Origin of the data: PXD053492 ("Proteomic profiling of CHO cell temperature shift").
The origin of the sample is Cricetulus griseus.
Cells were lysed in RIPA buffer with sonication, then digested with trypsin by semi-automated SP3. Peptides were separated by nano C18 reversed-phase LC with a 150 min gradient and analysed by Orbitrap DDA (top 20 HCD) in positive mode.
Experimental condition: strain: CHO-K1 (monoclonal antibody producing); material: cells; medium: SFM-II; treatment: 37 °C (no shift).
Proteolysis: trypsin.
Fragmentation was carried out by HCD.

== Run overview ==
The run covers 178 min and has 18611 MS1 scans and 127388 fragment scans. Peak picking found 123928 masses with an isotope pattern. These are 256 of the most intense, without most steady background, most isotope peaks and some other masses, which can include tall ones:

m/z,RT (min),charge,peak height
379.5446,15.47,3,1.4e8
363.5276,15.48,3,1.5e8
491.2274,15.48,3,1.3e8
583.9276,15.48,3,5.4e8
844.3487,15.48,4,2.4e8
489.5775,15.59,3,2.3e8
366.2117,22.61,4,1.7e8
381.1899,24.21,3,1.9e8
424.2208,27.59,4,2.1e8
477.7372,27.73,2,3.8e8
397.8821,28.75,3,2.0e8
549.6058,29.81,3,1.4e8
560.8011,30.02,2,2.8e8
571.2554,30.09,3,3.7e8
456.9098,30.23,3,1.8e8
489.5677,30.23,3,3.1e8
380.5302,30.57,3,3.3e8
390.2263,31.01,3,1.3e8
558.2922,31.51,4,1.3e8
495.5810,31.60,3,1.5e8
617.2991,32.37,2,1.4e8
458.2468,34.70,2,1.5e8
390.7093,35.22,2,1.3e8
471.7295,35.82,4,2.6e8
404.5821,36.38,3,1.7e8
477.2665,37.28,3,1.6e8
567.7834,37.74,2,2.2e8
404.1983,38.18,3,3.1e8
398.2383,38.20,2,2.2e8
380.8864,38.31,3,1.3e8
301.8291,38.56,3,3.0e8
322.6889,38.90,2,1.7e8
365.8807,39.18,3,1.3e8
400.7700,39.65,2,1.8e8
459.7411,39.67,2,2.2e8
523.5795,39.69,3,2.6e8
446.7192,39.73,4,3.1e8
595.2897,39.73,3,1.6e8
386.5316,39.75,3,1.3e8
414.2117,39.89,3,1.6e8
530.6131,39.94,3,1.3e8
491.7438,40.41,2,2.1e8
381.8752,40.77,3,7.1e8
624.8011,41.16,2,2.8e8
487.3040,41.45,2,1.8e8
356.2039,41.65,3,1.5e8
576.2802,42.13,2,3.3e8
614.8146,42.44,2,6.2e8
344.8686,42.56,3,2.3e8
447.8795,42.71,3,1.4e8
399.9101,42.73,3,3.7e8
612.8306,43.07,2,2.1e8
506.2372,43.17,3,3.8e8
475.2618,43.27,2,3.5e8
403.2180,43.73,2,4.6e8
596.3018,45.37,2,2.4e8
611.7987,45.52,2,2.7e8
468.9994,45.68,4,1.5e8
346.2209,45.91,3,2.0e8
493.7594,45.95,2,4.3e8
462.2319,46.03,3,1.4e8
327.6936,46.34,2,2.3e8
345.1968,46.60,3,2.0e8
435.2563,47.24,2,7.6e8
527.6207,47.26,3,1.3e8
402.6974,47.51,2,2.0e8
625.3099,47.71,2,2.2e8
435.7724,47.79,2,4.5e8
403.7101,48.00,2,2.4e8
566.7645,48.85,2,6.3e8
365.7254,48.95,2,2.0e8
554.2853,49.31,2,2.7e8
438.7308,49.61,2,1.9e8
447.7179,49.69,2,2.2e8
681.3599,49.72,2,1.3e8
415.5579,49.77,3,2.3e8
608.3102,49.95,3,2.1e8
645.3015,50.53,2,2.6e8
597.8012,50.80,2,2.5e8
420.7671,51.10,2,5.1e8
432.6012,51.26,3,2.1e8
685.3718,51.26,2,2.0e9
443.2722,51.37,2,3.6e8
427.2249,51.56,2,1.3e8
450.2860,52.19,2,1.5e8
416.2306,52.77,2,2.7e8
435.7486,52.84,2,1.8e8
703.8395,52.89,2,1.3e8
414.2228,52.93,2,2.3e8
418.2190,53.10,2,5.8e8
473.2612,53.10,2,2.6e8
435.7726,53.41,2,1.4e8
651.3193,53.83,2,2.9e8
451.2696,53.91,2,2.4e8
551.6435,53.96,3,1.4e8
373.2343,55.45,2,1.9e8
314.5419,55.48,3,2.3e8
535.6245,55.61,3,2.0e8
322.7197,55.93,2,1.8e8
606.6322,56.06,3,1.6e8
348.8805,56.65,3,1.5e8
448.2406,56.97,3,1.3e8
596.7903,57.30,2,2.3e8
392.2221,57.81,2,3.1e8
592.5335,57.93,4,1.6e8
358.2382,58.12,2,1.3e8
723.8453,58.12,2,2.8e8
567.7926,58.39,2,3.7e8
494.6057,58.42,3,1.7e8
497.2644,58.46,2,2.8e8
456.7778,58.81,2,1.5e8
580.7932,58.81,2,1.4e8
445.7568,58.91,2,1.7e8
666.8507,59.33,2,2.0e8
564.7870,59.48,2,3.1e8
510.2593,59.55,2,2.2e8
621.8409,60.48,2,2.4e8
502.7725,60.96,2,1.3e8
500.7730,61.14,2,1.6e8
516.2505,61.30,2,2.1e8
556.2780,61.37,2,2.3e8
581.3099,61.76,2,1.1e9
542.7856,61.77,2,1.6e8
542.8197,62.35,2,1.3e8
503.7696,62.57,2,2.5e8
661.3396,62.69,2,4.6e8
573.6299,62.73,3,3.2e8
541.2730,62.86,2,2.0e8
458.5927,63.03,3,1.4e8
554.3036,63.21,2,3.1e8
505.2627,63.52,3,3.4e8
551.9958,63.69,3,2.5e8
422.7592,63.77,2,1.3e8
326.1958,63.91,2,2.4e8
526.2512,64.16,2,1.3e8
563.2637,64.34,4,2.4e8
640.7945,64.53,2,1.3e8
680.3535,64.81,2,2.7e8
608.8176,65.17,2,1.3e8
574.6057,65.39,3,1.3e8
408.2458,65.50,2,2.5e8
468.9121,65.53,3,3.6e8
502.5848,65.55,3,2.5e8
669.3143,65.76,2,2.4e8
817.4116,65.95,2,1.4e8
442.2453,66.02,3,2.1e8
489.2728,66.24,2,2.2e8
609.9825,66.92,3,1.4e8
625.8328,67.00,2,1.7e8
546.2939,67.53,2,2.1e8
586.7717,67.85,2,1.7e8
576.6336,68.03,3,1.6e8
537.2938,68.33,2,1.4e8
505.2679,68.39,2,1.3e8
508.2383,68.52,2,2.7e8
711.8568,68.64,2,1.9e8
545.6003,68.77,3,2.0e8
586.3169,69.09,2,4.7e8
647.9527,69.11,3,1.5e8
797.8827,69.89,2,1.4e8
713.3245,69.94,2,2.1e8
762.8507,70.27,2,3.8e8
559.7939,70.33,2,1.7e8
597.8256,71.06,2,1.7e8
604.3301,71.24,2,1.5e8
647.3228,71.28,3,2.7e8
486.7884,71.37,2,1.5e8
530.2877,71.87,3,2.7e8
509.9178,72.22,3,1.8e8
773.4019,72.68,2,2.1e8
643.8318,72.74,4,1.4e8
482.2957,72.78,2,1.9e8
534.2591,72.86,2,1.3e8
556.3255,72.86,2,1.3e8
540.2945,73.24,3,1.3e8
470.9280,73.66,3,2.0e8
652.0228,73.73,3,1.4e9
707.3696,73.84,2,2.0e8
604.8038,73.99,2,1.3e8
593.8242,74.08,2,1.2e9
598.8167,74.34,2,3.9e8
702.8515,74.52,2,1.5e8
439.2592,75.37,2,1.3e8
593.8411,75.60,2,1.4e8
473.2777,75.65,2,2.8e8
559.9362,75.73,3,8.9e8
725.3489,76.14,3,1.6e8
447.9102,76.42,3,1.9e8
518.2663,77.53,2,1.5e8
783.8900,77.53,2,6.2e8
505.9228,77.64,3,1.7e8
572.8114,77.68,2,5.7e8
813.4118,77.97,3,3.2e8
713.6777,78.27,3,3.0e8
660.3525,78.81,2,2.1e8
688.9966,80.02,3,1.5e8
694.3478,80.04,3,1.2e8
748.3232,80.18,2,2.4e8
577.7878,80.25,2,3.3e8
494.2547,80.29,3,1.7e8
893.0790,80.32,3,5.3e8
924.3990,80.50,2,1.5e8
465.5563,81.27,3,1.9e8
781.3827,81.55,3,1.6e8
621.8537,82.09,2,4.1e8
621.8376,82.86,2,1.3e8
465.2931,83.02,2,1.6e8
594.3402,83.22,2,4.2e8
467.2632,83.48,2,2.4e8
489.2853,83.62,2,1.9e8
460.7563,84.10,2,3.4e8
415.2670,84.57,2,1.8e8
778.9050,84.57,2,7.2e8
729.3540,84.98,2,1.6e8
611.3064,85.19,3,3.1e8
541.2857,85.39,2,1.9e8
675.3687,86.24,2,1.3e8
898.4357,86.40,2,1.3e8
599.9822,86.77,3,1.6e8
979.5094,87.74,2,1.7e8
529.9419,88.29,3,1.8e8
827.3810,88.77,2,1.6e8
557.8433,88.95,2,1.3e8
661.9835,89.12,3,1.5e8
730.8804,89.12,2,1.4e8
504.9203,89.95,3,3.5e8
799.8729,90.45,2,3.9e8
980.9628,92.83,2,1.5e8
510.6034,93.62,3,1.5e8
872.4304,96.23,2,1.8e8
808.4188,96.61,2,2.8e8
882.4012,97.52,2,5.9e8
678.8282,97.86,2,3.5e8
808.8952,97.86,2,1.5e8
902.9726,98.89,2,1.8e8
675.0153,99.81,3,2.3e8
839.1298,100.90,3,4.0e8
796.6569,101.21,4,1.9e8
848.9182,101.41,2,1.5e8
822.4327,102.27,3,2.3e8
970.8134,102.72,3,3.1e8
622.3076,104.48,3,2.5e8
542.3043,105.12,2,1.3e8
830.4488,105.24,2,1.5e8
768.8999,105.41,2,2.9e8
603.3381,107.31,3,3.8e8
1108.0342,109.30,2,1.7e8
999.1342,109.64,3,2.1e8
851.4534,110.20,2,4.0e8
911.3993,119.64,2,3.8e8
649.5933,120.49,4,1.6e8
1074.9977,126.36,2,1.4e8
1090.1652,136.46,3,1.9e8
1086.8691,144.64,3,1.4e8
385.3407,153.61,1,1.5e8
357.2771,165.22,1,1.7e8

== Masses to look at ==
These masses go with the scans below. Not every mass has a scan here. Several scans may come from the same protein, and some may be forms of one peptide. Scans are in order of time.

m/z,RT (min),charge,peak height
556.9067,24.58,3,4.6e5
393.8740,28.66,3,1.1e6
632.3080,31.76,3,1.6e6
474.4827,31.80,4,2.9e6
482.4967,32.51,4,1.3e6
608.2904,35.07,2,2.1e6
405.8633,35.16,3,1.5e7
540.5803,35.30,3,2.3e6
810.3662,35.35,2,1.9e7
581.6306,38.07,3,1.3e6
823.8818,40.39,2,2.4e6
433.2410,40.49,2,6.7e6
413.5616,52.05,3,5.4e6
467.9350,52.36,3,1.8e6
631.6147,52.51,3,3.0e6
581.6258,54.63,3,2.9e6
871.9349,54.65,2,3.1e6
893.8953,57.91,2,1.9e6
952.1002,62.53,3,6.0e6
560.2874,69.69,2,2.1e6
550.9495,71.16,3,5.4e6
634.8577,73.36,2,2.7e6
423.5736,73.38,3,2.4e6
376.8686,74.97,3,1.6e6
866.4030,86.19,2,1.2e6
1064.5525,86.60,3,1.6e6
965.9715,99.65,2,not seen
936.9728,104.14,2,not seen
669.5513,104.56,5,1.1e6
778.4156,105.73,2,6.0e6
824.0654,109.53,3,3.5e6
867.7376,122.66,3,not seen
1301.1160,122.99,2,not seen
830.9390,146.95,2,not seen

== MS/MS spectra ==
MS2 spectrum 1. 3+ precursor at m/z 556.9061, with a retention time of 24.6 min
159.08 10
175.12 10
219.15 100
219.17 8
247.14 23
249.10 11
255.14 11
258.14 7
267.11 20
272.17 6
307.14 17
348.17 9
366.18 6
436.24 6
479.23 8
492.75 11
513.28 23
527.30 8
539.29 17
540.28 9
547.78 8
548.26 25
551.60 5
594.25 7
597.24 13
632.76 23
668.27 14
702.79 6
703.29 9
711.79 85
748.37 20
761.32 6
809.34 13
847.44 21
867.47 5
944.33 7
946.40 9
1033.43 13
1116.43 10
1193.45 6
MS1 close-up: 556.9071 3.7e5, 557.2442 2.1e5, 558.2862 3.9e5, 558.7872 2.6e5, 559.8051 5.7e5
Peak labels:
ion	m/z
int SA	159.08
a2+	219.15
b2+	247.14
int VSA	258.14
y2+	307.14
y4+	479.23
y5+	594.25
y10++	597.24
y11++	632.76
y12++	668.27
y13-H2O++	702.79
y13-H2O++ isotope	703.29
y13++	711.79
y14++	761.32
y7+	809.34
y8+	946.40
y9+	1033.43
Ranking:
1) FVSAAC(cam)SHSQDTAC(cam)K (confidence 0.99)
Protein: Lymphotoxin B receptor (Ltbr, G3GUL9)

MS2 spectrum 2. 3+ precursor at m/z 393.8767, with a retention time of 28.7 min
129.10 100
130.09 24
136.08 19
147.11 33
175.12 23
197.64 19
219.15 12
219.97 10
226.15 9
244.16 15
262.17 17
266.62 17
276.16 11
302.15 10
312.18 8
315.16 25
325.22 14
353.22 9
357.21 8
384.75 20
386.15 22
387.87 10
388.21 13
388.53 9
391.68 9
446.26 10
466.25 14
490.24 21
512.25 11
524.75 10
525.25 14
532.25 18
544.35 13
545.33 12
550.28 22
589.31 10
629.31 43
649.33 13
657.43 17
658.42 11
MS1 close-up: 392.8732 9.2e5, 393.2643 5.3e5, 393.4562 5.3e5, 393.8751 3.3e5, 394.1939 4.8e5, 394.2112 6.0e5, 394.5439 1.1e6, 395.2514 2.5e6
Peak labels:
ion	m/z
y1-H2O+	129.10
y1-NH3+	130.09
y1+	147.11
b2+	226.15
y2+	244.16
b5++	276.16
y5++	315.16
b3+	325.22
int PC(cam)Q	386.15
precursor-H2O+++	387.87
precursor-H2O+++ isotope	388.21
y4+	532.25
y5+	629.31
Ranking:
1) PKVPEPC(cam)QPK (confidence 0.99)
Protein: Cornifin alpha (LOC100760951, A0A8C2LP27)

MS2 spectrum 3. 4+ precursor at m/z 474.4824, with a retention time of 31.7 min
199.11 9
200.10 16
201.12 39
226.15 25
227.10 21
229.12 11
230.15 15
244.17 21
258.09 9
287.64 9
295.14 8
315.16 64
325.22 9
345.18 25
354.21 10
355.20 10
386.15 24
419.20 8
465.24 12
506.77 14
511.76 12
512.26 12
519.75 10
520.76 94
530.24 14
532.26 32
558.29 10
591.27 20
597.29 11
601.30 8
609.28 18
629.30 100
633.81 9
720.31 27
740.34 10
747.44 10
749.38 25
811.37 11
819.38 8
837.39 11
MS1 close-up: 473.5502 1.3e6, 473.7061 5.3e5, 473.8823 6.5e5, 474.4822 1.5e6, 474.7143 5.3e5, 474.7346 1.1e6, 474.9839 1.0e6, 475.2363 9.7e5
Relative to scan 2, this peptide measures about 715.29 Da heavier. Recurring here: scan 2's y2+, y4+, y5+ and y5++. Moved by the same mass, divided by the ion's charge: scan 2's b5++ to 633.81 (b11++ here).
Peak labels:
ion	m/z
int PE-CO	199.11
y2-H2O+	226.15
int PE	227.10
b2+	230.15
y2+	244.17
int PC(cam)	258.09
y5++	315.16
int PKV	325.22
b3+	345.18
y3-H2O+	354.21
y3-NH3+	355.20
int PC(cam)Q	386.15
y7-H2O++	419.20
b9-H2O++	511.76
b9-NH3++	512.26
b9++	520.76
y4+	532.26
y5+	629.30
b11++	633.81
y6-H2O+	740.34
y7-H2O+	837.39
Ranking:
1) TKDPC(cam)NPKVPEPC(cam)QPK (confidence 0.90)
Protein: Cornifin alpha (LOC100760951, A0A8C2LP27)

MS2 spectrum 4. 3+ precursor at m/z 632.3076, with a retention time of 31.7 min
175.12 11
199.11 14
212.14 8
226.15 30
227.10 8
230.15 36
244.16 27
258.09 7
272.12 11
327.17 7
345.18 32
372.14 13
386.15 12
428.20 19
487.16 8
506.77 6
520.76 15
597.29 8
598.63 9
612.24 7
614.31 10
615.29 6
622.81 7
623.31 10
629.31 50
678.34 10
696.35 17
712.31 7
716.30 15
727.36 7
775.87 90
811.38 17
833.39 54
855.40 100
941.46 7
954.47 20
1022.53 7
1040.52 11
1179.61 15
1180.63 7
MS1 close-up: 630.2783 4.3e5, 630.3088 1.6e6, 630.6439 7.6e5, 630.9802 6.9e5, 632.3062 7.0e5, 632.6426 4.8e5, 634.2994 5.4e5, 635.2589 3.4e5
Same neutral mass as scan 3, at another charge and at about the same time. The peaks in common include scan 3's b2+, b3+, b9++, y2+ and y5+.
Peak labels:
ion	m/z
int PE-CO	199.11
b2-H2O+	212.14
y2-H2O+	226.15
int PE	227.10
b2+	230.15
y2+	244.16
int PC(cam)	258.09
b3-H2O+	327.17
b3+	345.18
int PC(cam)Q	386.15
y7++	428.20
int DPC(cam)N	487.16
b9++	520.76
y15+++	598.63
int PEPC(cam)Q	612.24
y5+	629.31
b6+	716.30
y12++	727.36
y13++	775.87
y14++	833.39
y7+	855.40
b8+	941.46
y8+	954.47
b9+	1040.52
y10+	1179.61
Ranking:
1) TKDPC(cam)NPKVPEPC(cam)QPK (confidence 0.99)
Protein: Cornifin alpha (LOC100760951, A0A8C2LP27)

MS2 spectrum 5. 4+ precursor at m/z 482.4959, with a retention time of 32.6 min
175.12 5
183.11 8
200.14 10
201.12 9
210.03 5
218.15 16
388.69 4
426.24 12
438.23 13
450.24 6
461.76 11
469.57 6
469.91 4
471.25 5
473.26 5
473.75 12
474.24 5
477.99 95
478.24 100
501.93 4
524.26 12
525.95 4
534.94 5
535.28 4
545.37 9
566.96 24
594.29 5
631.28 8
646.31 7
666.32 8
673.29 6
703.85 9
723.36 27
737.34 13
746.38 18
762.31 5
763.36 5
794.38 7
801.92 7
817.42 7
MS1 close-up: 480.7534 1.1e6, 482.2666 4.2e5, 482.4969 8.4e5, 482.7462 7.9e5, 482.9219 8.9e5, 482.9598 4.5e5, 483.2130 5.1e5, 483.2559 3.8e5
Peak labels: -
Ranking: none found

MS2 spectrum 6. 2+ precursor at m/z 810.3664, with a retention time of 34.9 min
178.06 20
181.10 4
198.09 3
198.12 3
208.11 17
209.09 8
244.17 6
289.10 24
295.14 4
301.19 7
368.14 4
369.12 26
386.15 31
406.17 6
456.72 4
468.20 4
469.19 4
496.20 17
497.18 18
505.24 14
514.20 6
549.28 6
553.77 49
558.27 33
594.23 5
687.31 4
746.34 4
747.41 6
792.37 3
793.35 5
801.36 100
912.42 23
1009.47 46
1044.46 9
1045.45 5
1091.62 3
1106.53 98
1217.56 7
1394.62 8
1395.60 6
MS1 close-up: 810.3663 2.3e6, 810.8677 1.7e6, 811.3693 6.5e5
Peak labels:
ion	m/z
a2+	198.12
b2-H2O+	208.11
b2-NH3+	209.09
y2+	244.17
int C(cam)Q	289.10
y3+	301.19
b3-H2O+	368.14
b3-NH3+	369.12
b3+	386.15
y8++	456.72
b4-H2O+	496.20
b4-NH3+	497.18
y9++	505.24
b4+	514.20
y10++	553.77
y5+	558.27
b5-NH3+	594.23
y6+	687.31
y13++	746.34
precursor-H2O++	801.36
y8+	912.42
y9+	1009.47
b9-H2O+	1044.46
y10+	1106.53
y11-NH3+	1217.56
y12+	1394.62
Ranking:
1) QPC(cam)QPPPQEPC(cam)GPK (confidence 0.99)
Protein: Cornifin alpha (LOC100760951, A0A8C2LP27)

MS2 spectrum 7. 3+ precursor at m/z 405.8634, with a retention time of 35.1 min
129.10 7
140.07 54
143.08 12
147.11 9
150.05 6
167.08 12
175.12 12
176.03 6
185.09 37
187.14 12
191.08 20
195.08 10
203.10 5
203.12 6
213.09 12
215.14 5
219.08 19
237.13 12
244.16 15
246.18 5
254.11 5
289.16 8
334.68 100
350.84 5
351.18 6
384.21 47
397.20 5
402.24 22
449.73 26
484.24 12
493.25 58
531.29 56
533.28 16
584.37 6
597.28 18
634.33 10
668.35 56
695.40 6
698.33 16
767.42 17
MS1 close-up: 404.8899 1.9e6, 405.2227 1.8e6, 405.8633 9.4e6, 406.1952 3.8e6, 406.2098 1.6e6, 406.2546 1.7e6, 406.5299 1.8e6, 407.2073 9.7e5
Peak labels:
ion	m/z
y1+	175.12
int SM-CO	191.08
a2+	203.10
b2-H2O+	213.09
int SM	219.08
int VH	237.13
y2+	289.16
y5++	334.68
y6++	384.21
y3+	402.24
y7++	449.73
y8-H2O++	484.24
y8++	493.25
y4+	531.29
y5+	668.35
y6+	767.42
Ranking:
1) ETSMVHELNR (confidence 0.99)
Protein: Protein transport protein Sec61 subunit alpha isoform X2 (Sec61a1, A0A8C2MAA1)

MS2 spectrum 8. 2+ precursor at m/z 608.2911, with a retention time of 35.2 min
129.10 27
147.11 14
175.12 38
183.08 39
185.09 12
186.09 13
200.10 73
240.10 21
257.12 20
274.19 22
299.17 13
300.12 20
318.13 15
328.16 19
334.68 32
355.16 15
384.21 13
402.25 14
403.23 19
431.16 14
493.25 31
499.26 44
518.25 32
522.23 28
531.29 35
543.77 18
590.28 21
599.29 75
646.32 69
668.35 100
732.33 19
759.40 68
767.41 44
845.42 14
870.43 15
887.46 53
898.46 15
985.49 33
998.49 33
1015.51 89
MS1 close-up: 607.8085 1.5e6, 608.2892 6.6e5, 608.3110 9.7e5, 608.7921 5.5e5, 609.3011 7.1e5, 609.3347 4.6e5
Same neutral mass as scan 7, at another charge and at about the same time. The peaks in common include that scan's y1+, y3+, y4+, y5+, y5++, y6+, y6++ and y8++.
Peak labels:
ion	m/z
y1+	175.12
b3-H2O+	300.12
b3+	318.13
y5++	334.68
y6++	384.21
y3+	402.25
b4-H2O+	431.16
y8++	493.25
y4+	531.29
y9++	543.77
precursor-H2O++	599.29
y5+	668.35
y6+	767.41
y7+	898.46
y8+	985.49
Ranking:
1) ETSMVHELNR (confidence 0.99)
Protein: Protein transport protein Sec61 subunit alpha isoform X2 (Sec61a1, A0A8C2MAA1)
Probable second peptide in the scan: AQQQLQDEVR (2+), giving b2+ 200.10, y2+ 274.19, b3+ 328.16, y3+ 403.23, y4+ 518.25, y5+ 646.32, y6+ 759.40, y7+ 887.46, y8+ 1015.51

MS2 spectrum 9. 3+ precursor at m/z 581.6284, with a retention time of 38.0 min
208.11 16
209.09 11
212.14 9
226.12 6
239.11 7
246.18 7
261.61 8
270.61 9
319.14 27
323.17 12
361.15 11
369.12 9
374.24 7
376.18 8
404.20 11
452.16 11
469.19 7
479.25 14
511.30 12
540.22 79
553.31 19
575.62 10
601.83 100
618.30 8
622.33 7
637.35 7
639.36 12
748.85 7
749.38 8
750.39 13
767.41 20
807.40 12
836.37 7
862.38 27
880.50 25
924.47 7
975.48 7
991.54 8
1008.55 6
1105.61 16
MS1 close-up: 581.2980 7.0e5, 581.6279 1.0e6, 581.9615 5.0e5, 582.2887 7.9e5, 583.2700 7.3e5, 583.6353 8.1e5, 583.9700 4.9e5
Peak labels:
ion	m/z
b2+	209.09
int PQ	226.12
y2+	246.18
int PPQ	323.17
b3+	369.12
y3+	374.24
b4-H2O+	452.16
y4+	511.30
y9++	553.31
precursor-H2O+++	575.62
y10++	601.83
y5-NH3+	622.33
y11++	637.35
y5+	639.36
y6-NH3+	750.39
y6+	767.41
y7+	880.50
y8-NH3+	991.54
y8+	1008.55
y9+	1105.61
Ranking:
1) (pyro)-QPC(cam)TAPPQLQQHQVK (confidence 0.90)
Protein: Cornifin alpha (LOC100760951, A0A8C2LP27)

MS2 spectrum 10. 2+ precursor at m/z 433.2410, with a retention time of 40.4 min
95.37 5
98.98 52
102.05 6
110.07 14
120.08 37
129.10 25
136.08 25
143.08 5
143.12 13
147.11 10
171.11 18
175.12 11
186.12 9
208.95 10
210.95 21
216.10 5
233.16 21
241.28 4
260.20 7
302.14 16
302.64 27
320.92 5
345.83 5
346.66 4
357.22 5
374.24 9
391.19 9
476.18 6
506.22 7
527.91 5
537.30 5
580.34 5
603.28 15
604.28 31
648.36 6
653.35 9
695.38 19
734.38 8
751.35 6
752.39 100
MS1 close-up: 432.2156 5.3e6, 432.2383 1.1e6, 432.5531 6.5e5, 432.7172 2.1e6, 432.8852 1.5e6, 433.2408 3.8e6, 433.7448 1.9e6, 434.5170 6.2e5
Peak labels:
ion	m/z
y1-H2O+	129.10
imm Y	136.08
a2+	143.12
y1+	147.11
b2+	171.11
y2+	260.20
y3-NH3+	357.22
y3+	374.24
int YNL	391.19
y4+	537.30
y6+	695.38
y7-H2O+	734.38
y7+	752.39
Ranking:
1) IGGTYNLK (confidence 0.99)
Protein: Sodium/potassium-transporting ATPase subunit beta (Atp1b3, A0A8C2M508)

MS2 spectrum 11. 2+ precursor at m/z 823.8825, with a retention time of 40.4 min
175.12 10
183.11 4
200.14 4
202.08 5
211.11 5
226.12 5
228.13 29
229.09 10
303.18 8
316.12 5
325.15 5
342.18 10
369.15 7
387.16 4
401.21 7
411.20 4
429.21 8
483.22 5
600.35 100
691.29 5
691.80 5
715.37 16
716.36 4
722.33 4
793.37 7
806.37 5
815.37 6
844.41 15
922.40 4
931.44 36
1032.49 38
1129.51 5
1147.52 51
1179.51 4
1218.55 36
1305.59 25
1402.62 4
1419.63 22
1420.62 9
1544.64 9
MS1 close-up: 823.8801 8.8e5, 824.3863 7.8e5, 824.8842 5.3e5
Peak labels:
ion	m/z
y1+	175.12
a2+	200.14
int NS	202.08
b2-NH3+	211.11
b2+	228.13
int NN	229.09
y2+	303.18
int NNS	316.12
b3-NH3+	325.15
b3+	342.18
int NNSA	387.16
b4-H2O+	411.20
b4+	429.21
b5-NH3+	483.22
y5+	600.35
y6+	715.37
precursor-NH3++	815.37
y7+	844.41
y8+	931.44
y9+	1032.49
y10-H2O+	1129.51
y10+	1147.52
y11+	1218.55
y12+	1305.59
y13+	1419.63
Ranking:
1) INNSADTSEDPSLQR (confidence 0.99)
Protein: BAR/IMD domain-containing adapter protein 2-like 1 (H671_4g13261, A0A061I0V1)

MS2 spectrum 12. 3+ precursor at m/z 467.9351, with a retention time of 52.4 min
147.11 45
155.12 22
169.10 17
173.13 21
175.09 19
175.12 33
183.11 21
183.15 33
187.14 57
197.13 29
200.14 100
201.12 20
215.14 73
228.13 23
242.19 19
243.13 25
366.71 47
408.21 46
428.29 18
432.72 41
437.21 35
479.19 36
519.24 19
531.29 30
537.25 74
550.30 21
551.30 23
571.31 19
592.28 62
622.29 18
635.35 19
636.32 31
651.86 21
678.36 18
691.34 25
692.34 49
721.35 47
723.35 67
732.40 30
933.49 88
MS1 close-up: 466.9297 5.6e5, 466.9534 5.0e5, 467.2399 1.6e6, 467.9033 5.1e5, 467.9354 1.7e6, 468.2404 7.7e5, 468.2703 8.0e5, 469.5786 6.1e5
Peak labels:
ion	m/z
y1+	147.11
a2+	200.14
b2+	228.13
y2-H2O+	242.19
y8++	531.29
Ranking:
1) NILRQMEEKLK (confidence 0.45)
2) INLSTLKGEGELK (confidence 0.05)
3) another sequence or form (confidence 0.50)
Different peptides fit this precursor.
Protein: Coiled-coil domain containing 63 (Ccdc63, A0A3L7HRB6), if the peptide is right

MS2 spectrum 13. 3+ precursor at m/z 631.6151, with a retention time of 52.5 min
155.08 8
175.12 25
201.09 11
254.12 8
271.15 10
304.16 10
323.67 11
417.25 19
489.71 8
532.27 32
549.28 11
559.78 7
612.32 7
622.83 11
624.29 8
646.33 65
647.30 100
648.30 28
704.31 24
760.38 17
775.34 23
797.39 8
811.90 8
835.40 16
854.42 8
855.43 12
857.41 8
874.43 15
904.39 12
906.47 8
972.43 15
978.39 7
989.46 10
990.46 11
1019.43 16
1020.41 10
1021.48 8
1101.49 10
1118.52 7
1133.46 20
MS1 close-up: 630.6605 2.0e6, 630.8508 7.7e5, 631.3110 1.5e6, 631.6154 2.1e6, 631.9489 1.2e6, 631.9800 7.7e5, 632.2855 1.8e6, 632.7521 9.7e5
Peak labels:
ion	m/z
y1+	175.12
int EA	201.09
y2+	304.16
y3+	417.25
y4+	532.27
y5+	647.30
b6+	704.31
y6+	760.38
b7+	775.34
y7-NH3+	857.41
y7+	874.43
b8+	904.39
y8-NH3+	972.43
y8+	989.46
y8+ isotope	990.46
b9+	1019.43
b10+	1133.46
Ranking:
1) KETESEAEDNLDDLER (confidence 0.99)
Protein: Serine/arginine repetitive matrix protein 1 (Srrm1, A0A8C2M3Y0)

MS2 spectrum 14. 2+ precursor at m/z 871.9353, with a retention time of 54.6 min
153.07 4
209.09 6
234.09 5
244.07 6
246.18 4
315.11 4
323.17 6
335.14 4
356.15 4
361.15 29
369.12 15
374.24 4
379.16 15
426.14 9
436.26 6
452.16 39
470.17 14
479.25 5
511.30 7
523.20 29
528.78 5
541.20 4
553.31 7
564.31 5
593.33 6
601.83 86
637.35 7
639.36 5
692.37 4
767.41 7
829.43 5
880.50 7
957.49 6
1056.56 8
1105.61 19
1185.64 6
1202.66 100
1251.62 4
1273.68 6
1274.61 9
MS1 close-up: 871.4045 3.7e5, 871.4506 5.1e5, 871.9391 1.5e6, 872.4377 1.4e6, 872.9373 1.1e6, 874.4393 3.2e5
The same neutral mass as scan 9, in a different charge state, but 17 min later. Recurring here: that scan's y4+, y5+, y6+, y7+, y9+, y9++, y10++ and y11++.
Peak labels:
ion	m/z
b2+	209.09
y2+	246.18
int PPQ	323.17
b3+	369.12
y3+	374.24
int PPQL	436.26
b4-H2O+	452.16
b4+	470.17
y4+	511.30
b5-H2O+	523.20
b5+	541.20
y9++	553.31
int PPQLQ	564.31
y10-NH3++	593.33
y10++	601.83
y11++	637.35
y5+	639.36
int PPQLQQ	692.37
y6+	767.41
y7+	880.50
y9+	1105.61
y10-NH3+	1185.64
y10+	1202.66
Ranking:
1) (pyro)-QPC(cam)TAPPQLQQHQVK (confidence 0.99)
Protein: Cornifin alpha (LOC100760951, A0A8C2LP27)

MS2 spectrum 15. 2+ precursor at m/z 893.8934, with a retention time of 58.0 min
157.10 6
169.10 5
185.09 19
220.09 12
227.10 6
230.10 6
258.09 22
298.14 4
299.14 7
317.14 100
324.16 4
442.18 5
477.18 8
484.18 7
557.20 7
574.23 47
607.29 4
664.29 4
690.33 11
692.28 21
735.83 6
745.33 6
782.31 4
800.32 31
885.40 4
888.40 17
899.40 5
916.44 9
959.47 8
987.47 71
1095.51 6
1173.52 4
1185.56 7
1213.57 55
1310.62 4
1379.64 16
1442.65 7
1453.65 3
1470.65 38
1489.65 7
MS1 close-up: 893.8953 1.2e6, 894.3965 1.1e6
Peak labels:
ion	m/z
int PS-CO	157.10
b2+	169.10
int PS	185.09
y2+	220.09
int PE	227.10
int PC(cam)-CO	230.10
int PC(cam)	258.09
b3+	298.14
y3-H2O+	299.14
y3+	317.14
int PEP	324.16
int PC(cam)PS	442.18
y4+	477.18
y5-NH3+	557.20
y5+	574.23
b11++	607.29
b6+	692.28
b13++	735.83
y13++	745.33
y7-H2O+	782.31
y7+	800.32
b8+	888.40
y8+	899.40
a9+	959.47
b9+	987.47
y10+	1095.51
b11+	1213.57
b12+	1310.62
a13+	1442.65
b13+	1470.65
y13+	1489.65
Ranking:
1) APEPC(cam)HPVVPEPC(cam)PSN (confidence 0.99)
Protein: Cornifin alpha (LOC100760951, A0A8C2LP27)

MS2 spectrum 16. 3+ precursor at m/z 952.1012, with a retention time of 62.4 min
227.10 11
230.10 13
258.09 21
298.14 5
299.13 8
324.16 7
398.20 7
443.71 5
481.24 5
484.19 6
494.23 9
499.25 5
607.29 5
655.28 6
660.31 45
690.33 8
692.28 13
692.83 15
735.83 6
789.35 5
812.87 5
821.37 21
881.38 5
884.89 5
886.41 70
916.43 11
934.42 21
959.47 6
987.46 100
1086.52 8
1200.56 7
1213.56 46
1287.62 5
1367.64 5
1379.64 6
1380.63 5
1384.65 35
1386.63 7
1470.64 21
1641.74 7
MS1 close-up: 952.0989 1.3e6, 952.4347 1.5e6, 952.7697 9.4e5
Against scan 15, the neutral mass is about 1067.51 Da heavier. Recurring here: that scan's b3+, b6+, b9+, b11+, b11++, b13+ and b13++. Shifted by that mass: that scan's y3+ to 1384.65 (y12+ here), y5+ to 1641.74 (y14+ here).
Peak labels:
ion	m/z
int PE	227.10
int PC(cam)-CO	230.10
int PC(cam)	258.09
b3+	298.14
int PSN	299.13
int PEP	324.16
int PSNV	398.20
y7++	443.71
int PEPC(cam)	484.19
b9++	494.23
int PSNVT	499.25
b11++	607.29
int PC(cam)PSNV	655.28
y5+	660.31
int PC(cam)HPVV	690.33
b6+	692.28
y12++	692.83
b13++	735.83
y6+	789.35
y14++	821.37
b16++	884.89
y7+	886.41
b17++	934.42
a9+	959.47
b9+	987.46
y9+	1086.52
y10+	1200.56
b11+	1213.56
y12-NH3+	1367.64
y12+	1384.65
b13+	1470.64
y14+	1641.74
Ranking:
1) APEPC(cam)HPVVPEPC(cam)PSNVTPEPC(cam)QQK (confidence 0.99)
Protein: Cornifin alpha (LOC100760951, A0A8C2LP27)

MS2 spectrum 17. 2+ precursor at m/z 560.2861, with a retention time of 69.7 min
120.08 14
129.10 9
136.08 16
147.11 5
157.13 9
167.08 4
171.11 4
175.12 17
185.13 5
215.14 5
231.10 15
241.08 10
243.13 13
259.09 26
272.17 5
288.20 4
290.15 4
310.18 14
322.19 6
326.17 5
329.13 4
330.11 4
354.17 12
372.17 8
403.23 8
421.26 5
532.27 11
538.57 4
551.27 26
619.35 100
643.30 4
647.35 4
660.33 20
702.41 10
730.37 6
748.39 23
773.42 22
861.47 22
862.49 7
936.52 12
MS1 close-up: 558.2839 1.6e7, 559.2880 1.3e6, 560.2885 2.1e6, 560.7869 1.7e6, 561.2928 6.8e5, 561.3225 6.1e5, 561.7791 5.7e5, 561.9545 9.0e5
Peak labels:
ion	m/z
imm F	120.08
y1+	175.12
a2+	231.10
b2-H2O+	241.08
int EL	243.13
b2+	259.09
y5++	310.18
y2+	322.19
b3-H2O+	354.17
b3+	372.17
y3+	421.26
y5+	619.35
y6-H2O+	730.37
y6+	748.39
y7+	861.47
Ranking:
1) EELEPTVFR (confidence 0.99)
Protein: Prolyl endopeptidase (Prep, A0A9J7FDP9)

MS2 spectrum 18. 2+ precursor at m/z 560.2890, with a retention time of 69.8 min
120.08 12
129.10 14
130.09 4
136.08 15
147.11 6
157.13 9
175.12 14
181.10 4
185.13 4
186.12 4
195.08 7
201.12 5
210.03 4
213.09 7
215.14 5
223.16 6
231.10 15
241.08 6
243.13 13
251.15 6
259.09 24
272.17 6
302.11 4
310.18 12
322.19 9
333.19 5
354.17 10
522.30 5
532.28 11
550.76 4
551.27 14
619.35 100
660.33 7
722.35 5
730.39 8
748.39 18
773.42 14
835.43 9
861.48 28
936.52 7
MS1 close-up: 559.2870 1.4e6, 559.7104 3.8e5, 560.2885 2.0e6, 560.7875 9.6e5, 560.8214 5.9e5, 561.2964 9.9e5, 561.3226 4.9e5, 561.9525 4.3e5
The same precursor as scan 17 and at about the same time. Shared peaks include that scan's b2+, y1+, y2+, y5+, y5++, y6+ and y7+.
Peak labels:
ion	m/z
imm F	120.08
y1+	175.12
int TV	201.12
int EL-CO	215.14
a2+	231.10
b2-H2O+	241.08
int EL	243.13
b2+	259.09
y5++	310.18
y2+	322.19
b3-H2O+	354.17
y4+	522.30
y5+	619.35
y6-H2O+	730.39
y6+	748.39
y7+	861.48
Ranking:
1) EELEPTVFR (confidence 0.99)
Protein: Prolyl endopeptidase (Prep, A0A9J7FDP9)

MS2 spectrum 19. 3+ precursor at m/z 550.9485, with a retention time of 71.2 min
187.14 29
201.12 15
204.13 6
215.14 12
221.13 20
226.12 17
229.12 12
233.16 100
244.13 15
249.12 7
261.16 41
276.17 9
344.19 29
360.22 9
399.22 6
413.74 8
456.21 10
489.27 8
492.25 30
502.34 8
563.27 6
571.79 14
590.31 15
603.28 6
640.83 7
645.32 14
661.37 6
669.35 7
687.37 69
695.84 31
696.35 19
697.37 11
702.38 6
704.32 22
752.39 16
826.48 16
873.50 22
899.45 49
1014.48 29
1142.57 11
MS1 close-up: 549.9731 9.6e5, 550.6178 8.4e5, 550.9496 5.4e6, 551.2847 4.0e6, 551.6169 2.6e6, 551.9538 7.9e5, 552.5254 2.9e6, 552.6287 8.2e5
Peak labels:
ion	m/z
int LT-CO	187.14
int EV-CO	201.12
int LT	215.14
int TF-CO	221.13
int EV	229.12
a2+	233.16
y2-NH3+	244.13
int TF	249.12
b2+	261.16
int FK	276.17
y6++	344.19
y3+	360.22
int KDPD	456.21
y4+	489.27
int TFKD	492.25
y10-NH3++	563.27
y10++	571.79
y5+	590.31
y11++	645.32
y6-H2O+	669.35
y6+	687.37
b12++	695.84
b6+	752.39
y8+	899.45
y9+	1014.48
y10+	1142.57
Ranking:
1) FLTFKDPDPTEVNK (confidence 0.99)
Protein: Large ribosomal subunit protein mL39 (Mrpl39, A0A9J7K8K4)

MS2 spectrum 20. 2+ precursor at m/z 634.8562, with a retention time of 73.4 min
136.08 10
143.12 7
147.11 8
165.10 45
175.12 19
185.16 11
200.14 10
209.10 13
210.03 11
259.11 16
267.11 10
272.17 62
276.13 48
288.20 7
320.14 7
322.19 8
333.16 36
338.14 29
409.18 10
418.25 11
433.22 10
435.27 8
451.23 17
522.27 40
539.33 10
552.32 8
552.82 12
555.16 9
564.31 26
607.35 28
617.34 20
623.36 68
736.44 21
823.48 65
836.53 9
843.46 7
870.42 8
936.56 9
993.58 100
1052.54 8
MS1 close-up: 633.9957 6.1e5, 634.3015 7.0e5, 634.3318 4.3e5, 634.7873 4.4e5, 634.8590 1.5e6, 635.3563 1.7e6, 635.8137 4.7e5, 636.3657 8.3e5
Peak labels:
ion	m/z
y1+	175.12
b2-NH3+	259.11
b2+	276.13
y2+	288.20
b3+	333.16
y10-H2O++	552.32
y10-NH3++	552.82
y5+	623.36
y6+	736.44
y7+	823.48
y8+	936.56
y9+	993.58
Ranking:
1) FQGLSLPTHLR (confidence 0.99)
Protein: Large ribosomal subunit protein mL39 (Mrpl39, A0A9J7K8K4)

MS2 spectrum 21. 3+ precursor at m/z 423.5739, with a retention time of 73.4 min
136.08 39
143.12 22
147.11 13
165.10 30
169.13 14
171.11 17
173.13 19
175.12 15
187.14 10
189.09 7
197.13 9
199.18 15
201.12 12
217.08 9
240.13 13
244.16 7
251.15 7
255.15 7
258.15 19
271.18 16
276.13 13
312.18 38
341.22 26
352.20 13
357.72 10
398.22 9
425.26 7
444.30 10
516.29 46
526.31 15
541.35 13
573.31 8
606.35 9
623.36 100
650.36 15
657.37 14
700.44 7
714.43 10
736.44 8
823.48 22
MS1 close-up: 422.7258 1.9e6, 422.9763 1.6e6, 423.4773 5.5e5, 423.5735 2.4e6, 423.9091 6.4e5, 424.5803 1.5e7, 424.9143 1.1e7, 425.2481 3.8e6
Same neutral mass as scan 20, in a different charge state and at about the same time. The peaks in common include scan 20's b2+, y1+, y5+, y6+ and y7+.
Peak labels:
ion	m/z
y1+	175.12
int GLS-H2O	240.13
y4-NH3++	255.15
int GLS	258.15
y2-NH3+	271.18
b2+	276.13
y5++	312.18
int THL	352.20
y3+	425.26
y4+	526.31
y5+	623.36
y6+	736.44
y7+	823.48
Ranking:
1) FQGLSLPTHLR (confidence 0.99)
Protein: Large ribosomal subunit protein mL39 (Mrpl39, A0A9J7K8K4)

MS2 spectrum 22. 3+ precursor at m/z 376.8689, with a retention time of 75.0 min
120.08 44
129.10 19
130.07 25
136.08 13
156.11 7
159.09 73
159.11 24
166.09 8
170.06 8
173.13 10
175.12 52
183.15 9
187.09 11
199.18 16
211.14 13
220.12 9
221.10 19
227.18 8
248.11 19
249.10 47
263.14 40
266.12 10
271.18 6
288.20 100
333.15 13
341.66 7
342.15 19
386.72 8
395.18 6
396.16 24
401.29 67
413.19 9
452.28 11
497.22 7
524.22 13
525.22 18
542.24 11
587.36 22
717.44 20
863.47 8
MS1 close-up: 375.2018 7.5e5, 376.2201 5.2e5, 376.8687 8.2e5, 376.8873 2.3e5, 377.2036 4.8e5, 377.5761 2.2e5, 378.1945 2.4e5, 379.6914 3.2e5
Peak labels:
ion	m/z
imm F	120.08
imm W	159.09
y1+	175.12
int LL-CO	199.18
int LL	227.18
b2-H2O+	248.11
b2-NH3+	249.10
b2+	266.12
y2-NH3+	271.18
y2+	288.20
b3-H2O+	395.18
b3-NH3+	396.16
y3+	401.29
b3+	413.19
b4-H2O+	524.22
b4+	542.24
y4+	587.36
y6+	863.47
Ranking:
1) QHFEWLLR (confidence 0.99)
Protein: Prolyl endopeptidase (Prep, A0A9J7FDP9)

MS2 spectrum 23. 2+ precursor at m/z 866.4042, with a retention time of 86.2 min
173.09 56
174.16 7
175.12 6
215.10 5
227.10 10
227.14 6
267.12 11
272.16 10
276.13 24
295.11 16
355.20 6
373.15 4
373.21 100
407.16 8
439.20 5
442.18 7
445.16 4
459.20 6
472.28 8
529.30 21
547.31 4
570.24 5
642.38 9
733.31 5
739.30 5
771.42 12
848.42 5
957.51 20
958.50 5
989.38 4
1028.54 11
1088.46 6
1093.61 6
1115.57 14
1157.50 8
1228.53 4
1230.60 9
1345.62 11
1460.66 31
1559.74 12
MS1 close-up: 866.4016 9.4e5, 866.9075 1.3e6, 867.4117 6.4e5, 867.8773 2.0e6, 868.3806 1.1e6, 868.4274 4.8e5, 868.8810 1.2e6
Peak labels:
ion	m/z
b2+	173.09
int VD	215.10
int PE	227.10
b3+	272.16
y3-H2O+	355.20
y3+	373.21
int VDDD	445.16
y4+	472.28
y5+	529.30
y6+	642.38
y7+	771.42
y8+	957.51
y9+	1028.54
y10+	1115.57
y11+	1230.60
y12+	1345.62
y13+	1460.66
y14+	1559.74
Ranking:
1) TAVDDDSAWELGVPEK (confidence 0.99)
Protein: N-alpha-acetyltransferase 35, NatC auxiliary subunit (H671_3g10408, A0A061I6Y5)

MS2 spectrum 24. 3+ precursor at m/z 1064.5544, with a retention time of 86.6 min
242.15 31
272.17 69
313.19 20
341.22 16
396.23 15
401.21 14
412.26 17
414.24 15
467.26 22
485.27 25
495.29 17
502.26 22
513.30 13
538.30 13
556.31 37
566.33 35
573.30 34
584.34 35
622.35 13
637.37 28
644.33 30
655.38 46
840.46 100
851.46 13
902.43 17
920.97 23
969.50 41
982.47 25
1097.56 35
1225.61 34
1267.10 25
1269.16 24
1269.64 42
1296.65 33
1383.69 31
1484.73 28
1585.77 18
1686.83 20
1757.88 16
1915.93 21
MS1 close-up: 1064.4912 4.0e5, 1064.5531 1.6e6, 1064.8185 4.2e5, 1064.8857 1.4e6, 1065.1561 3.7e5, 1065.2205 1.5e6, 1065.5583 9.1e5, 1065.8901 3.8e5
Peak labels:
ion	m/z
b3+	242.15
y2+	272.17
b4+	341.22
y3+	401.21
b5+	412.26
b6-H2O+	495.29
y4+	502.26
b6+	513.30
b7-H2O+	566.33
y5+	573.30
b7+	584.34
b8-H2O+	637.37
y6+	644.33
b8+	655.38
y8+	840.46
y9+	969.50
y10+	1097.56
y11+	1225.61
y12+	1296.65
y13+	1383.69
y14+	1484.73
y15+	1585.77
y16+	1686.83
y17+	1757.88
y19+	1915.93
Ranking:
1) AVAVATAAPATPAAISAATTTSAQQEPVAATEPR (confidence 0.99)
Protein: Serine/arginine repetitive matrix protein 1 (Srrm1, A0A8C2M3Y0)

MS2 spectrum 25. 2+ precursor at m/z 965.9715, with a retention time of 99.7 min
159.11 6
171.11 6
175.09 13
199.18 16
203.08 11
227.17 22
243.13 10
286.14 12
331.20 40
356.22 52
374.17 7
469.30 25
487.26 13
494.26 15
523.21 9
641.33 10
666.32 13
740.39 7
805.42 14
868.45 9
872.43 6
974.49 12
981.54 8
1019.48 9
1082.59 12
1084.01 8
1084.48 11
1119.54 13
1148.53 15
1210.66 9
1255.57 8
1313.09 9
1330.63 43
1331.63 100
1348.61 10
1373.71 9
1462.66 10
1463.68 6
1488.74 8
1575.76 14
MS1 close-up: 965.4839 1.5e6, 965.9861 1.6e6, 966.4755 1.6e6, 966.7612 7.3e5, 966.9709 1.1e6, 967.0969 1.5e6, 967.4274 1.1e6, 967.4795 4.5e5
Peak labels:
ion	m/z
a2+	199.18
b2+	227.17
int IE	243.13
b3+	356.22
int ELM	374.17
b4+	469.30
int IELM	487.26
y4+	523.21
y12++	666.32
y10+	1119.54
y12+	1331.63
y13+	1462.66
y14+	1575.76
Ranking:
1) IIELMPDGSPQ(deam)IIC(cam)DTK (confidence 0.35)
2) another sequence or form (confidence 0.65)
Protein: Sodium/potassium-transporting ATPase subunit beta (Atp1b3, A0A8C2M508), if the peptide is right

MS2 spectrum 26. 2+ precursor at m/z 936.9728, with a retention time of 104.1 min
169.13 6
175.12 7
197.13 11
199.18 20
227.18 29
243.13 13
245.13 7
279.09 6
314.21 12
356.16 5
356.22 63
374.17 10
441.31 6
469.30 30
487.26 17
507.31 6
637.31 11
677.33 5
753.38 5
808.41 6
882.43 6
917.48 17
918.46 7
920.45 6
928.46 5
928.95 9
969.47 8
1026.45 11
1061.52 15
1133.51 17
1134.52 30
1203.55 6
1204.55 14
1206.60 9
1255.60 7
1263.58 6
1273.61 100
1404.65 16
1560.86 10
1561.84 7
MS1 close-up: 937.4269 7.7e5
Peak labels:
ion	m/z
a2+	199.18
b2+	227.18
int IE	243.13
int LM	245.13
int ELM-H2O	356.16
b3+	356.22
int ELM	374.17
a4+	441.31
b4+	469.30
int IELM	487.26
y12++	637.31
y8+	917.48
precursor-NH3++	928.46
y10+	1061.52
y12-H2O+	1255.60
y12+	1273.61
y13+	1404.65
Ranking:
1) IIELMPDGSPQIICDTK (confidence 0.90)
Protein: Sodium/potassium-transporting ATPase subunit beta (Atp1b3, A0A8C2M508)

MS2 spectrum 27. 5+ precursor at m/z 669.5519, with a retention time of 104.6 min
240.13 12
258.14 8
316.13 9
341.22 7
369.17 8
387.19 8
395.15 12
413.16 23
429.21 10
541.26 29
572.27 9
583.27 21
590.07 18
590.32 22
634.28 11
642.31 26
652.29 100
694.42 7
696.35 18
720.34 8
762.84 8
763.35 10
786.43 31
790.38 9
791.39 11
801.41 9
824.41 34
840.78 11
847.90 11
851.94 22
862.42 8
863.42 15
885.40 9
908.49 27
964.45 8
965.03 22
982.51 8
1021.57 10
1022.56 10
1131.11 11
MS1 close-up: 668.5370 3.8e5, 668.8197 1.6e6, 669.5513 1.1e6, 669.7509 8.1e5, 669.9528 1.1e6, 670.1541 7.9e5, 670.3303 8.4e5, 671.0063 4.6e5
Peak labels:
ion	m/z
int PSM	316.13
int PEAD	413.16
int PSML	429.21
b6+	583.27
y6+	694.42
b7+	696.35
y21+++	786.43
y14++	801.41
b8+	824.41
y22+++	840.78
y15++	851.94
y16++	908.49
y17++	965.03
y18++	1021.57
Ranking:
1) LPEADGIQYPSMLLLTADHDDRVVPLHSLK (confidence 0.90)
Protein: Prolyl endopeptidase (Prep, A0A9J7FDP9)

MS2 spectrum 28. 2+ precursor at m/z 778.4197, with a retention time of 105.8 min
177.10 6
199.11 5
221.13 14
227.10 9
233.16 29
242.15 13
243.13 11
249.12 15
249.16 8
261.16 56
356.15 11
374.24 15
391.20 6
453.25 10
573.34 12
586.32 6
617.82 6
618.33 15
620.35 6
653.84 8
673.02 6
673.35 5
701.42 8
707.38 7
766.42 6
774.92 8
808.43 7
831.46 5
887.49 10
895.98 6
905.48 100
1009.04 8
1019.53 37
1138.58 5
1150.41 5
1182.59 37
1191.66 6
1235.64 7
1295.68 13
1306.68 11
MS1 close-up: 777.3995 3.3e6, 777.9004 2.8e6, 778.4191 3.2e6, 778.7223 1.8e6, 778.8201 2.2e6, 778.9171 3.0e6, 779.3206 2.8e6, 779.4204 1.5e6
Peak labels:
ion	m/z
int PT	199.11
a2+	233.16
b2+	261.16
b3+	374.24
int IYN	391.20
y9++	453.25
y6+	620.35
y7+	707.38
y8+	808.43
y9+	905.48
y10+	1019.53
y11+	1182.59
y12+	1295.68
b12-H2O+	1306.68
Ranking:
1) LFIYNPTSGAFLGR (confidence 0.90)
Protein: Sodium/potassium-transporting ATPase subunit beta (Atp1b3, A0A8C2M508)

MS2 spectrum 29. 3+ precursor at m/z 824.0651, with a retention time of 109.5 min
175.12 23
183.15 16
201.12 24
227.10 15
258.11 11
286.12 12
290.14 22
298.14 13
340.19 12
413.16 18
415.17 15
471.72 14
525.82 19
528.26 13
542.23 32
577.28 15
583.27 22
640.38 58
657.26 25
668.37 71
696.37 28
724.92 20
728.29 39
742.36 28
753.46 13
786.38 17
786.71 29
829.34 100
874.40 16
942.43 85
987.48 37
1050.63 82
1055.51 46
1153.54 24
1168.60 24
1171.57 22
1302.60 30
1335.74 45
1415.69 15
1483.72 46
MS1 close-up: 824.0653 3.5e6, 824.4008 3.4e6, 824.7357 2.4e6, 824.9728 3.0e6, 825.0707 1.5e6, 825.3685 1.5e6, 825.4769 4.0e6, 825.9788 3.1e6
Against scan 27, the neutral mass is about 873.55 Da lighter. Recurring here: scan 27's b6+ and b7+. Shifted by that mass, divided by the ion's charge: that scan's y15++ to 415.17 (y7++ here), y16++ to 471.72 (y8++ here), y17++ to 528.26 (y9++ here).
Peak labels:
ion	m/z
y1+	175.12
a2+	183.15
int PE	227.10
y2+	290.14
b3+	340.19
int PEAD	413.16
y7++	415.17
y8++	471.72
y9++	528.26
y4+	542.23
b6+	583.27
y5+	657.26
b7+	696.37
y6+	728.29
y13++	742.36
y21+++	786.38
y21+++ isotope	786.71
y7+	829.34
y8+	942.43
b9+	987.48
y9+	1055.51
b11-H2O+	1153.54
y10+	1168.60
b11+	1171.57
b12+	1302.60
b13+	1415.69
y13+	1483.72
Ranking:
1) LPEADGIQYPSMLLLTADHDDR (confidence 0.98)
Protein: Prolyl endopeptidase (Prep, A0A9J7FDP9)
Probable second peptide in the scan: TVIPGMPTVIPPGLTR (2+), giving b2+ 201.12, y6+ 640.38, y7+ 753.46, y10+ 1050.63, y13+ 1335.74

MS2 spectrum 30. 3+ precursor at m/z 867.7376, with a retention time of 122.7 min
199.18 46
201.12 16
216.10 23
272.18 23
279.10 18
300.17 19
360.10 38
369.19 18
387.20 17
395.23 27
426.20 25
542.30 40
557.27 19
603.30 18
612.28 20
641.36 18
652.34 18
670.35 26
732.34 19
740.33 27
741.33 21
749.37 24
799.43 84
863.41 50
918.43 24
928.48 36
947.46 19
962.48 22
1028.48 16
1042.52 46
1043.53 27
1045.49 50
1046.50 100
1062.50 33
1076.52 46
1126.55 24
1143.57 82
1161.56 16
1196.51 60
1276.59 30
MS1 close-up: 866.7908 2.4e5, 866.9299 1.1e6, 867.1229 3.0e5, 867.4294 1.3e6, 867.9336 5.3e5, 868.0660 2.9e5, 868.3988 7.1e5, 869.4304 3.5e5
Peak labels:
ion	m/z
a2+	199.18
int VT	201.12
int TN	216.10
int YD	279.10
y3+	395.23
y4+	542.30
b5+	603.30
y5+	641.36
b6+	732.34
y7+	799.43
b8+	918.43
y8+	928.48
y9+	1042.52
y10-NH3+	1126.55
y10+	1143.57
b10+	1196.51
Ranking:
1) LIDNFEGEYDYVTNEGTVFTFK (confidence 0.99)
Protein: Prolyl endopeptidase (Prep, A0A9J7FDP9)

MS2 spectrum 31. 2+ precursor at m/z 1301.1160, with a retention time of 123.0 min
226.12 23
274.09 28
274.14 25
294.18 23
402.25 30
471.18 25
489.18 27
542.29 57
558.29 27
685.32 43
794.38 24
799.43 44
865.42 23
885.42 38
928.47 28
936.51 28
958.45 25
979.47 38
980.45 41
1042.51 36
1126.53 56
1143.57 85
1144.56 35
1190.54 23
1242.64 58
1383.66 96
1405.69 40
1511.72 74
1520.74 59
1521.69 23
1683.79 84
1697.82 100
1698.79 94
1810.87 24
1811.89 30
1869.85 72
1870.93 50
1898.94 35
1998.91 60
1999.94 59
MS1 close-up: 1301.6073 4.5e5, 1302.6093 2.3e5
The same neutral mass as scan 30, at another charge and at about the same time. Shared peaks include scan 30's y4+, y7+, y8+, y9+ and y10+.
Peak labels:
ion	m/z
y2+	294.18
y4+	542.29
y7+	799.43
y8+	928.47
y9+	1042.51
y10-NH3+	1126.53
y10+	1143.57
y11+	1242.64
y12+	1405.69
y13+	1520.74
y14+	1683.79
y16+	1869.85
y17+	1998.91
Ranking:
1) LIDNFEGEYDYVTNEGTVFTFK (confidence 0.90)
Protein: Prolyl endopeptidase (Prep, A0A9J7FDP9)

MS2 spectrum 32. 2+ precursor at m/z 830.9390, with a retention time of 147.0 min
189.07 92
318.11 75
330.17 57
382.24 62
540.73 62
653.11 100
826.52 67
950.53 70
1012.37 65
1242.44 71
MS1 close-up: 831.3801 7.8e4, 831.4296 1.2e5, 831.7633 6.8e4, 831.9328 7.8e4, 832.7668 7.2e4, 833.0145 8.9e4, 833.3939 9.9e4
Peak labels:
ion	m/z
b2+	189.07
b3+	318.11
y3+	382.24
y7+	826.52
Ranking:
1) GMEFEGAIIALFHLL (confidence 0.85)
2) another sequence or form (confidence 0.15)
Protein: Protein transport protein Sec61 subunit alpha isoform X2 (Sec61a1, A0A8C2MAA1)

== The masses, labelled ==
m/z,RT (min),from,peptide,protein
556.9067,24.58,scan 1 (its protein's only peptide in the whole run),FVSAAC(cam)SHSQDTAC(cam)K,Ltbr (rests on one peptide)
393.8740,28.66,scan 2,PKVPEPC(cam)QPK,Cornifin alpha (A0A8C2LP27)
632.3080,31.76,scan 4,TKDPC(cam)NPKVPEPC(cam)QPK,Cornifin alpha (A0A8C2LP27)
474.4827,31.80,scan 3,TKDPC(cam)NPKVPEPC(cam)QPK,Cornifin alpha (A0A8C2LP27)
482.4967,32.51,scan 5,unknown,-
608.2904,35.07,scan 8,ETSMVHELNR,Sec61a1
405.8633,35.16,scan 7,ETSMVHELNR,Sec61a1
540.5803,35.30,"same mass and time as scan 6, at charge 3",QPC(cam)QPPPQEPC(cam)GPK,Cornifin alpha (A0A8C2LP27)
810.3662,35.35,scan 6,QPC(cam)QPPPQEPC(cam)GPK,Cornifin alpha (A0A8C2LP27)
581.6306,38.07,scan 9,(pyro)-QPC(cam)TAPPQLQQHQVK,Cornifin alpha (A0A8C2LP27)
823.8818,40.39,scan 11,INNSADTSEDPSLQR,BAR/IMD domain-containing adapter protein 2-like 1 (A0A061I0V1)
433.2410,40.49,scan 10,IGGTYNLK,Atp1b3
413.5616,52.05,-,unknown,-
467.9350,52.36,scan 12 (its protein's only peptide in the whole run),NILRQMEEKLK (only a guess),"Ccdc63, if the peptide is right (rests on one peptide)"
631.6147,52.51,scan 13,KETESEAEDNLDDLER,Srrm1
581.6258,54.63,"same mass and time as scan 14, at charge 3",(pyro)-QPC(cam)TAPPQLQQHQVK,Cornifin alpha (A0A8C2LP27)
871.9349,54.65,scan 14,(pyro)-QPC(cam)TAPPQLQQHQVK,Cornifin alpha (A0A8C2LP27)
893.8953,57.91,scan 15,APEPC(cam)HPVVPEPC(cam)PSN,Cornifin alpha (A0A8C2LP27)
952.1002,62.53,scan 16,APEPC(cam)HPVVPEPC(cam)PSNVTPEPC(cam)QQK,Cornifin alpha (A0A8C2LP27)
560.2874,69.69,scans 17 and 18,EELEPTVFR,Prep
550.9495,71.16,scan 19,FLTFKDPDPTEVNK,Mrpl39
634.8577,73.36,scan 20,FQGLSLPTHLR,Mrpl39
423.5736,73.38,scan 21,FQGLSLPTHLR,Mrpl39
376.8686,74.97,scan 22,QHFEWLLR,Prep
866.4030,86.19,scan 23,TAVDDDSAWELGVPEK,"N-alpha-acetyltransferase 35, NatC auxiliary subunit (A0A061I6Y5)"
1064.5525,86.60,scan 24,AVAVATAAPATPAAISAATTTSAQQEPVAATEPR,Srrm1
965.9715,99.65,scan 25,IIELMPDGSPQ(deam)IIC(cam)DTK (only a guess),"Atp1b3, if the peptide is right"
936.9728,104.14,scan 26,IIELMPDGSPQIICDTK,Atp1b3
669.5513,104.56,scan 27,LPEADGIQYPSMLLLTADHDDRVVPLHSLK,Prep
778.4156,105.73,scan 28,LFIYNPTSGAFLGR,Atp1b3
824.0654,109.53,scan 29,LPEADGIQYPSMLLLTADHDDR,Prep
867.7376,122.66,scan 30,LIDNFEGEYDYVTNEGTVFTFK,Prep
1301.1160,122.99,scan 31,LIDNFEGEYDYVTNEGTVFTFK,Prep
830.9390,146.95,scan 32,GMEFEGAIIALFHLL,Sec61a1

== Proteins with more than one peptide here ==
- Scans 2, 3, 4, 6, 9, 14, 15 and 16: 6 peptides of Cornifin alpha (LOC100760951, A0A8C2LP27). These scans cover residues 8-52 and 101-125 of its 129 residues.
- Scans 7, 8 and 32: 2 peptides of Protein transport protein Sec61 subunit alpha isoform X2 (Sec61a1, A0A8C2MAA1). These scans cover residues 206-220 and 406-415 of its 476 residues.
- Scans 10, 26 and 28: 3 peptides of Sodium/potassium-transporting ATPase subunit beta (Atp1b3, A0A8C2M508). These scans cover residues 18-31, 178-194 and 252-259 of its 279 residues. Scan 25 may belong here too.
- Scans 13 and 24: 2 peptides of Serine/arginine repetitive matrix protein 1 (Srrm1, A0A8C2M3Y0). These scans cover residues 866-915 of its 934 residues.
- Scans 17, 18, 22, 27, 29, 30 and 31: 5 peptides of Prolyl endopeptidase (Prep, A0A9J7FDP9). These scans cover residues 282-303, 415-423, 635-642 and 651-680 of its 739 residues.
- Scans 19, 20 and 21: 2 peptides of Large ribosomal subunit protein mL39 (Mrpl39, A0A9J7K8K4). These scans cover residues 148-161 and 318-328 of its 365 residues.